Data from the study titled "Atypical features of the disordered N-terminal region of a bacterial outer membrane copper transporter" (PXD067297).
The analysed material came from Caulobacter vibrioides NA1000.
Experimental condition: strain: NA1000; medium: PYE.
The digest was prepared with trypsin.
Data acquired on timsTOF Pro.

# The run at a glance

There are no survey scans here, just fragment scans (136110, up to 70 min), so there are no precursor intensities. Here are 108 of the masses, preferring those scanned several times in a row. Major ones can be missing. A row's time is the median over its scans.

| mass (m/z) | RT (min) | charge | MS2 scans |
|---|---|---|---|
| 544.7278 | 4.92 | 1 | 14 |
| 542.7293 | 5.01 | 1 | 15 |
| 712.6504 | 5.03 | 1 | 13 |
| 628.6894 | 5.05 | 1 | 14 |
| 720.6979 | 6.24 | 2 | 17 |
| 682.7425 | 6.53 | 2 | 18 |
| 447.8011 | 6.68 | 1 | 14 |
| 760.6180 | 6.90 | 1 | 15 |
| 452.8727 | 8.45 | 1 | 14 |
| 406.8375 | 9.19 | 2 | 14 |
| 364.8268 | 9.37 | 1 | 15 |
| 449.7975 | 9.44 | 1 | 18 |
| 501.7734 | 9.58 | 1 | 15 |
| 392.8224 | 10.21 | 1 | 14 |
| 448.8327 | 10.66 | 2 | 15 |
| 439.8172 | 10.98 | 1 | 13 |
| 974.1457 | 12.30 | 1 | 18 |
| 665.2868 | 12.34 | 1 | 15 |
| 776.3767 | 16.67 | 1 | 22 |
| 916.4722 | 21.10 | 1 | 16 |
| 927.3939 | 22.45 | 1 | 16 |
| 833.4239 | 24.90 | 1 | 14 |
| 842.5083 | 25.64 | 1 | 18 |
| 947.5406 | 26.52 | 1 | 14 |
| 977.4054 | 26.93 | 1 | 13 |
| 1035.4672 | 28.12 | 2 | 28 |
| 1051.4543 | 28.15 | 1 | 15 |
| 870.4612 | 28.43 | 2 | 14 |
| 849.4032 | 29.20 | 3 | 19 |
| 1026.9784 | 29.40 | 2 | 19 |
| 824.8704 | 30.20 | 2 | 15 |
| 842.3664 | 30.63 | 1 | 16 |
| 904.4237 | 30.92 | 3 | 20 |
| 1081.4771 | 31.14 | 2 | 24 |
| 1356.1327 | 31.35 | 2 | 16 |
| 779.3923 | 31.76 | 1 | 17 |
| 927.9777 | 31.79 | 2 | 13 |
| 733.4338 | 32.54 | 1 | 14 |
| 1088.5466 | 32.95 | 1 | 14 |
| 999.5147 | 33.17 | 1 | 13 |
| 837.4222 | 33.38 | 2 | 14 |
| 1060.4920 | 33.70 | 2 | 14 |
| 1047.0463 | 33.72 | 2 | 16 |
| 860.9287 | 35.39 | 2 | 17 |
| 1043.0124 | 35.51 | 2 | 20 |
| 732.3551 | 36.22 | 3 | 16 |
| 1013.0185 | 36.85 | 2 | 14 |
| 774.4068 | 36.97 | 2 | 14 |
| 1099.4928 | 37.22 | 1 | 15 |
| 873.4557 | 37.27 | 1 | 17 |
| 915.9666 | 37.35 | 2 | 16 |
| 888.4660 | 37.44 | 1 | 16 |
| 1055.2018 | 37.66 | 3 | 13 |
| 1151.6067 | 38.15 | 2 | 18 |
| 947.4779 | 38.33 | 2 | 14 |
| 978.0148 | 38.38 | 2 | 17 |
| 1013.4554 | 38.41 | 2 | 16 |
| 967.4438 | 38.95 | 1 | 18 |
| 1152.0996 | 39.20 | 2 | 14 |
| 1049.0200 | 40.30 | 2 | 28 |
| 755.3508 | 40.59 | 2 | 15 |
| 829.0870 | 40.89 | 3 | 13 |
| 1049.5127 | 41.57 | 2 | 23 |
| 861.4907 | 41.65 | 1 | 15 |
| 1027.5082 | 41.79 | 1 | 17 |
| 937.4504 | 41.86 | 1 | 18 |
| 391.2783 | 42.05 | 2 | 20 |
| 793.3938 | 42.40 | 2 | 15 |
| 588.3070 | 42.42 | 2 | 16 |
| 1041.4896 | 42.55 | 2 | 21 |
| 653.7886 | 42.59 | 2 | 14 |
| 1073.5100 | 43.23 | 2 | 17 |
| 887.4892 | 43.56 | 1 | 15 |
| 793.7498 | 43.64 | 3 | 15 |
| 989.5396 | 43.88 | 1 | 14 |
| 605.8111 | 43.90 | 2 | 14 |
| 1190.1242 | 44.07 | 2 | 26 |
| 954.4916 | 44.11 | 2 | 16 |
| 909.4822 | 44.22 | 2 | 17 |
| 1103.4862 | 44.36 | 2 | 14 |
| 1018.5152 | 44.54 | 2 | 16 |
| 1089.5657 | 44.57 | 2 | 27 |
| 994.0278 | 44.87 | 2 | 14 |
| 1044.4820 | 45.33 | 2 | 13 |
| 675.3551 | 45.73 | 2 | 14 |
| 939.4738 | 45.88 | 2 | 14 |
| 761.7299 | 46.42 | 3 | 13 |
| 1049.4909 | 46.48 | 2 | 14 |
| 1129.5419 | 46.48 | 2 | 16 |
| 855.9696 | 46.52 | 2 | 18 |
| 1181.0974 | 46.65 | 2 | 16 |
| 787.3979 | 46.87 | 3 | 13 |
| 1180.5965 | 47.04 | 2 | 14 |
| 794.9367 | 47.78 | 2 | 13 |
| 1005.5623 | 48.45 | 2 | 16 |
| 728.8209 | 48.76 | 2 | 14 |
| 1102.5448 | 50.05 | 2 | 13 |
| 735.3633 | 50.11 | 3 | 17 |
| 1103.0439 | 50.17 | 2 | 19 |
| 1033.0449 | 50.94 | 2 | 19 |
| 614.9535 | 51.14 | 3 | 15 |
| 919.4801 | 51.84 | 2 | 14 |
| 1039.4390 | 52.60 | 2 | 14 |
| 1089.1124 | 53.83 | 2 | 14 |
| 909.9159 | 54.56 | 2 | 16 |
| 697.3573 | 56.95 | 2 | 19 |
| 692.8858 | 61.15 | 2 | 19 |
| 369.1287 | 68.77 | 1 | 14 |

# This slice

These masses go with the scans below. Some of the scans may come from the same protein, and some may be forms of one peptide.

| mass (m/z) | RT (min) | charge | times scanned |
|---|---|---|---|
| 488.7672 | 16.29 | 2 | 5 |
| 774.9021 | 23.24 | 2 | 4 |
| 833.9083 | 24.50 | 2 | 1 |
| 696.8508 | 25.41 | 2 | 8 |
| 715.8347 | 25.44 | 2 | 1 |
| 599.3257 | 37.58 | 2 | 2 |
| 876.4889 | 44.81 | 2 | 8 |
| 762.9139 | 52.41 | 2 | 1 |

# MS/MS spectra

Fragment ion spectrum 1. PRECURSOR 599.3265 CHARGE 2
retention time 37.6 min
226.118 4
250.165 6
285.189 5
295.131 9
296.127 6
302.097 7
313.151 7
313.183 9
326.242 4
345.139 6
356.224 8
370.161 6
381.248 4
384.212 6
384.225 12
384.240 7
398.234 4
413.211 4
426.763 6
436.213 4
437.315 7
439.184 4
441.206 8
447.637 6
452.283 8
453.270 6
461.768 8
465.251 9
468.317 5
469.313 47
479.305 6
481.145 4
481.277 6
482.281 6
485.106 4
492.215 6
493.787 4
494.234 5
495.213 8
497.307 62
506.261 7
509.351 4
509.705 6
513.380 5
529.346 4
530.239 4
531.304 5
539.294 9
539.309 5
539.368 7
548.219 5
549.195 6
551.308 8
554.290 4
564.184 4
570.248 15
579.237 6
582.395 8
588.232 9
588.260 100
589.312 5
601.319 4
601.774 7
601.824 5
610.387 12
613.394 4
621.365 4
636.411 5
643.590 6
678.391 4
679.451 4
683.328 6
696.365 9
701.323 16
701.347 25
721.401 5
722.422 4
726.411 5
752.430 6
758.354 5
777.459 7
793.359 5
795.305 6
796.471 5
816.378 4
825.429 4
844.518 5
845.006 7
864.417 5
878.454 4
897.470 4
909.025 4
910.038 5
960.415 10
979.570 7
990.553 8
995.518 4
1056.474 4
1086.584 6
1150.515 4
Peptide: LAAAGILPGASGAE
Certainty: moderate
Source protein: PspA/IM30 family regulatory protein (CCNA_02447, A0A0H3CC43), if the peptide is right
Ions assigned: 226.118 -> internal PGA, 313.151 -> internal PGAS, 345.139 -> y(4)-H2O, 381.248 -> internal GILP, 384.225 -> b(5), 441.206 -> internal PGASGA, 469.313 -> a(6), 479.305 -> b(6)-H2O, 497.307 -> b(6), 570.248 -> y(7)-H2O, 582.395 -> a(7), 588.260 -> y(7), 610.387 -> b(7), 683.328 -> y(8)-H2O, 701.347 -> y(8), 979.570 -> b(12), 995.518 -> y(12)-H2O

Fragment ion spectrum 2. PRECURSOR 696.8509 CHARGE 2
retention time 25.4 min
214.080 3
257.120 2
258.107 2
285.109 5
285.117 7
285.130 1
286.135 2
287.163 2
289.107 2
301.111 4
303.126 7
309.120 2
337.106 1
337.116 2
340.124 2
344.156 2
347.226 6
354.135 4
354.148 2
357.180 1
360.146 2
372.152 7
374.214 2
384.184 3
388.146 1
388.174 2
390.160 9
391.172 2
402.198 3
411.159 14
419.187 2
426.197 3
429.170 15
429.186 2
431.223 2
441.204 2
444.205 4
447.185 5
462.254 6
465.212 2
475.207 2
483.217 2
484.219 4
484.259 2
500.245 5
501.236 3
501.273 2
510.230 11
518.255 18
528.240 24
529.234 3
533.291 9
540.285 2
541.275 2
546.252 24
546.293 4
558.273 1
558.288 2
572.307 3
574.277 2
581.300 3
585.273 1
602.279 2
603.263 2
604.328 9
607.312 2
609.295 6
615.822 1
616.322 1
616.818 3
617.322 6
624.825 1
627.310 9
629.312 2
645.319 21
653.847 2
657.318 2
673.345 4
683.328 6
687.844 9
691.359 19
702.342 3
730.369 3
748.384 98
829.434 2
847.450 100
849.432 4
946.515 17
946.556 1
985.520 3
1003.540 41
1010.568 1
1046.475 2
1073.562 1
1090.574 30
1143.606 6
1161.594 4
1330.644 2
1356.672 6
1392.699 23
Peptide: SGSASGVVGSAADSLK
Certainty: very high
Source protein: PspA/IM30 family regulatory protein (CCNA_02447, A0A0H3CC43)
Ions assigned: 214.080 -> b(3)-H2O, 258.107 -> internal AAD, 285.117 -> b(4)-H2O, 303.126 -> b(4), 347.226 -> y(3), 372.152 -> b(5)-H2O, 390.160 -> b(5), 419.187 -> a(6), 429.170 -> b(6)-H2O, 447.185 -> b(6), 462.254 -> y(4), 518.255 -> a(7), 528.240 -> b(7)-H2O, 533.291 -> y(5), 546.252 -> b(7), 572.307 -> y(13)-H2O^2, 581.300 -> y(13)^2, 604.328 -> y(6), 615.822 -> y(14)-H2O^2, 616.322 -> y(14)-H2O^2 iso1, 617.322 -> a(8), 624.825 -> y(14)^2, 627.310 -> b(8)-H2O, 645.319 -> b(8), 673.345 -> y(7)-H2O, 687.844 -> prec-H2O^2, 691.359 -> y(7), 702.342 -> b(9), 730.369 -> y(8)-H2O, 748.384 -> y(8), 829.434 -> y(9)-H2O, 847.450 -> y(9), 946.515 -> y(10), 985.520 -> y(11)-H2O, 1003.540 -> y(11), 1046.475 -> b(13), 1090.574 -> y(12), 1143.606 -> y(13)-H2O, 1161.594 -> y(13), 1392.699 -> prec

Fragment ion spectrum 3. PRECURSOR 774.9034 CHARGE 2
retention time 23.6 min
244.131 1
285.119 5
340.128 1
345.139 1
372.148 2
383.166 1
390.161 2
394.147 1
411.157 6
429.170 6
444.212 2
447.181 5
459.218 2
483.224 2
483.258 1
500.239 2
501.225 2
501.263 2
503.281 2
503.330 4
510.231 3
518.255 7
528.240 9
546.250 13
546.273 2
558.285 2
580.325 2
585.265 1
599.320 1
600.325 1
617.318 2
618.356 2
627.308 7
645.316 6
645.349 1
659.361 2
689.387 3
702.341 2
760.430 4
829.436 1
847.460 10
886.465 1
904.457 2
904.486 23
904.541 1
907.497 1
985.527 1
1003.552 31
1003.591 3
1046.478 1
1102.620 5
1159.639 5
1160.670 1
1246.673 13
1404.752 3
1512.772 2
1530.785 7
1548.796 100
Relative to scan 2, the neutral mass is about 156.11 Da heavier. Recurring here: that scan's b(5), b(6), b(7), b(8), b(9) and b(13). Moved by the same mass: scan 2's y(3) to 503.330 (y(4) here), y(4) to 618.356 (y(5) here), y(5) to 689.387 (y(6) here), y(6) to 760.430 (y(7) here), y(7) to 847.460 (y(8) here).
Peptide: SGSASGVVGSAADSLKR
Certainty: very high
Source protein: PspA/IM30 family regulatory protein (CCNA_02447, A0A0H3CC43)
Ions assigned: 244.131 -> internal SGV, 285.119 -> b(4)-H2O, 345.139 -> internal SAAD, 372.148 -> b(5)-H2O, 390.161 -> b(5), 429.170 -> b(6)-H2O, 447.181 -> b(6), 503.330 -> y(4), 518.255 -> a(7), 528.240 -> b(7)-H2O, 546.250 -> b(7), 580.325 -> y(12)^2, 618.356 -> y(5), 627.308 -> b(8)-H2O, 645.316 -> b(8), 659.361 -> y(14)^2, 689.387 -> y(6), 702.341 -> b(9), 760.430 -> y(7), 847.460 -> y(8), 886.465 -> y(9)-H2O, 904.486 -> y(9), 1003.552 -> y(10), 1046.478 -> b(13), 1102.620 -> y(11), 1159.639 -> y(12), 1246.673 -> y(13), 1404.752 -> y(15), 1548.796 -> prec

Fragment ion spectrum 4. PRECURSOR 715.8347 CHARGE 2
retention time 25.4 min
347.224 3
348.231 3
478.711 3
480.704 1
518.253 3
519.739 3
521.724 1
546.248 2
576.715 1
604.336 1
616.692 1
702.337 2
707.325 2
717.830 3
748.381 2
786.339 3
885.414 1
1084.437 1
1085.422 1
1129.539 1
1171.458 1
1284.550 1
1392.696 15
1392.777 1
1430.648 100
Peptide: SGSASGVVGSAADSLK, carrying a potassium ion in place of a proton (+37.956 Da) at an undetermined site
Certainty: low
Source protein: PspA/IM30 family regulatory protein (CCNA_02447, A0A0H3CC43), if the peptide is right
Ions assigned: 347.224 -> y(3), 518.253 -> a(7), 546.248 -> b(7), 702.337 -> b(9), 707.325 -> prec-NH3^2, 786.339 -> y(8), 885.414 -> y(9), 1084.437 -> b(13), 1171.458 -> b(14), 1284.550 -> b(15), 1430.648 -> prec

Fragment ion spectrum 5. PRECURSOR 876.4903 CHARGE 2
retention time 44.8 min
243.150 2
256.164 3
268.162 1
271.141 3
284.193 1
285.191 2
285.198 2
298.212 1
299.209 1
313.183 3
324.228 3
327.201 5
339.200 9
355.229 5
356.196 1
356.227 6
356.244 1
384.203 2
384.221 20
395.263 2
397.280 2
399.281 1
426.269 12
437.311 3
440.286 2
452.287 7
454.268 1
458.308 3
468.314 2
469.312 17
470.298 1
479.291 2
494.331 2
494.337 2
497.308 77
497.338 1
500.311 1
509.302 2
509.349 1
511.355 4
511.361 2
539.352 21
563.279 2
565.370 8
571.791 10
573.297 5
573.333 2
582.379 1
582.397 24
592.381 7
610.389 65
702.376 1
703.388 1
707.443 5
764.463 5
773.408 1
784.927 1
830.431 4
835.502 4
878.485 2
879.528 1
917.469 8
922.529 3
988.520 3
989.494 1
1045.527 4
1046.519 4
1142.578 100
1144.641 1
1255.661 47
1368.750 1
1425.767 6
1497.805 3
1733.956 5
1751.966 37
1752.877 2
Peptide: LAAAGILPGASGAEDVLAR
Certainty: very high
Source protein: PspA/IM30 family regulatory protein (CCNA_02447, A0A0H3CC43)
Ions assigned: 256.164 -> b(3), 271.141 -> internal AAAG, 299.209 -> a(4), 324.228 -> internal ILP, 327.201 -> b(4), 339.200 -> internal LPGA, 356.227 -> a(5), 384.221 -> b(5), 458.308 -> y(4), 469.312 -> a(6), 479.291 -> b(6)-H2O, 497.308 -> b(6), 563.279 -> y(12)-NH3^2, 571.791 -> y(12)^2, 573.333 -> y(5), 582.397 -> a(7), 592.381 -> b(7)-H2O, 610.389 -> b(7), 702.376 -> y(6), 707.443 -> b(8), 764.463 -> b(9), 773.408 -> y(7), 830.431 -> y(8), 835.502 -> b(10), 917.469 -> y(9), 922.529 -> b(11), 1045.527 -> y(11), 1142.578 -> y(12), 1255.661 -> y(13), 1368.750 -> y(14), 1425.767 -> y(15), 1751.966 -> prec

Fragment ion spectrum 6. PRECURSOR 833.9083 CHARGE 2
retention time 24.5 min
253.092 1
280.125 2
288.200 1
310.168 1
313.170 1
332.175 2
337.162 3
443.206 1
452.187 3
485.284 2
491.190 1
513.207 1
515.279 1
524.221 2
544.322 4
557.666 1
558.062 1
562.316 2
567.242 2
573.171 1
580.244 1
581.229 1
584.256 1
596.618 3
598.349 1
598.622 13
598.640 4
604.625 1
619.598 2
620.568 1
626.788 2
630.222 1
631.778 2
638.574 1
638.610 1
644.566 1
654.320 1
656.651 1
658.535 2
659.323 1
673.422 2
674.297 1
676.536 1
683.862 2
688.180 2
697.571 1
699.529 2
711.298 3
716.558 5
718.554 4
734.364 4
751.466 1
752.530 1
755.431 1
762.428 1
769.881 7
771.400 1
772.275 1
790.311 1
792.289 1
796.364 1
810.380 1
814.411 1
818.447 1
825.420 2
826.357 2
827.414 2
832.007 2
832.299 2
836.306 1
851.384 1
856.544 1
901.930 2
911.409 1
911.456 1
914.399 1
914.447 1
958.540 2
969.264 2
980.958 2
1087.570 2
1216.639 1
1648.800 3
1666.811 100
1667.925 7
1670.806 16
Peptide: GAAHDGAQ(+0.98)TVVDANALR
Certainty: moderate
Source protein: PspA/IM30 family regulatory protein (CCNA_02447, A0A0H3CC43), if the peptide is right
Ions assigned: 288.200 -> y(2), 337.162 -> b(4), 452.187 -> b(5), 544.322 -> y(5), 580.244 -> b(7), 734.364 -> y(14)^2, 769.881 -> y(15)^2, 958.540 -> y(9), 1087.570 -> y(10), 1666.811 -> prec

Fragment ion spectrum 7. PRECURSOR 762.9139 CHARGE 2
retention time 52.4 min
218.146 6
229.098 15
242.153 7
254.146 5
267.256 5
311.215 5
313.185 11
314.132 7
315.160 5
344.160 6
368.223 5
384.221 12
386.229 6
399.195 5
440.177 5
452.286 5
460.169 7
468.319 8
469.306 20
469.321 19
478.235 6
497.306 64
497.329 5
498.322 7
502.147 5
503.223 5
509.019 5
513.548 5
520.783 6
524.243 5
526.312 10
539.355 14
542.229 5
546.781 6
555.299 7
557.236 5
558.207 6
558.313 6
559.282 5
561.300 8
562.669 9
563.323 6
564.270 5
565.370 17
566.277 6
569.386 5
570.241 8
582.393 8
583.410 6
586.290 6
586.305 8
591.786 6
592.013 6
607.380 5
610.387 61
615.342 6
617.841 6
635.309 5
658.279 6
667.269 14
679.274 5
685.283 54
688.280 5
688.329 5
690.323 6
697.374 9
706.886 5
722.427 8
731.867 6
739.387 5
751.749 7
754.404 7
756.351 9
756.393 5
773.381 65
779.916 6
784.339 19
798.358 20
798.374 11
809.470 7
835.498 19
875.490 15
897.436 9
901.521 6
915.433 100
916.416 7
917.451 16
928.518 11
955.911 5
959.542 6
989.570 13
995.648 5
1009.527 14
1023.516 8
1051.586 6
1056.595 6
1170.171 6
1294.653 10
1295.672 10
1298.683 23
Relative to scan 5, the neutral mass is about 227.15 Da lighter. Recurring here: scan 5's b(5), b(6), b(7) and b(10). Shifted by that mass: that scan's y(9) to 690.323 (y(7) here), y(12) to 915.433 (y(10) here).
Peptide: LAAAGILPGASGAEDVL
Certainty: moderate
Source protein: PspA/IM30 family regulatory protein (CCNA_02447, A0A0H3CC43), if the peptide is right
Ions assigned: 313.185 -> internal AAGI, 384.221 -> b(5), 497.306 -> b(6), 582.393 -> a(7), 610.387 -> b(7), 690.323 -> y(7), 754.404 -> prec-NH3^2, 835.498 -> b(10), 915.433 -> y(10), 1294.653 -> b(15)

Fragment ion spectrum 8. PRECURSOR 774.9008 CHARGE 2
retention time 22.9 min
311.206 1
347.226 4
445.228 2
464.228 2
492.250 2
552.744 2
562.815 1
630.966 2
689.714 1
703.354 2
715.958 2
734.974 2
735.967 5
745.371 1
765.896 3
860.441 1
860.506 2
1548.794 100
Peptide: unassigned

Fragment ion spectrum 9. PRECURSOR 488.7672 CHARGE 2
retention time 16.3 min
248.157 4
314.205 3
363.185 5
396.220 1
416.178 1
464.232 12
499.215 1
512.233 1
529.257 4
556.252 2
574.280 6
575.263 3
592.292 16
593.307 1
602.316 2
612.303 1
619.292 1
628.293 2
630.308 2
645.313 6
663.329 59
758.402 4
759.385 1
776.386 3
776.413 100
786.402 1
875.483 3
Peptide: TVIAQTDTK
Certainty: very high
Source protein: PspA/IM30 family regulatory protein (CCNA_02447, A0A0H3CC43)
Ions assigned: 248.157 -> y(2), 314.205 -> b(3), 363.185 -> y(3), 416.178 -> internal AQTD, 464.232 -> y(4), 574.280 -> y(5)-H2O, 575.263 -> y(5)-NH3, 592.292 -> y(5), 645.313 -> y(6)-H2O, 663.329 -> y(6), 758.402 -> y(7)-H2O, 759.385 -> y(7)-NH3, 776.413 -> y(7), 875.483 -> y(8)

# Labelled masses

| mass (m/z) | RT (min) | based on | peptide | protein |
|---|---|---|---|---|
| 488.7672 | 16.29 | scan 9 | TVIAQTDTK | PspA/IM30 family regulatory protein (A0A0H3CC43) |
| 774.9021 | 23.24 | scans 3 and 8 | SGSASGVVGSAADSLKR | PspA/IM30 family regulatory protein (A0A0H3CC43) |
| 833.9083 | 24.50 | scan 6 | GAAHDGAQ(+0.98)TVVDANALR (uncertain) | PspA/IM30 family regulatory protein (A0A0H3CC43), if the peptide is right |
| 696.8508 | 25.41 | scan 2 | SGSASGVVGSAADSLK | PspA/IM30 family regulatory protein (A0A0H3CC43) |
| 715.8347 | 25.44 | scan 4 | SGSASGVVGSAADSLK, carrying a potassium ion in place of a proton (+37.956 Da) at an undetermined site (only a guess) | PspA/IM30 family regulatory protein (A0A0H3CC43), if the peptide is right |
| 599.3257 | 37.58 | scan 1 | LAAAGILPGASGAE (uncertain) | PspA/IM30 family regulatory protein (A0A0H3CC43), if the peptide is right |
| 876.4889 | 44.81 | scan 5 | LAAAGILPGASGAEDVLAR | PspA/IM30 family regulatory protein (A0A0H3CC43) |
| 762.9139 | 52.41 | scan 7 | LAAAGILPGASGAEDVL (uncertain) | PspA/IM30 family regulatory protein (A0A0H3CC43), if the peptide is right |

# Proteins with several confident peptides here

- Scans 2, 3, 5 and 9: 4 peptides of PspA/IM30 family regulatory protein (CCNA_02447, A0A0H3CC43). These scans cover residues 122-130, 158-174 and 205-223 of its 252 residues. Scans 1, 4, 6 and 7 may belong here too.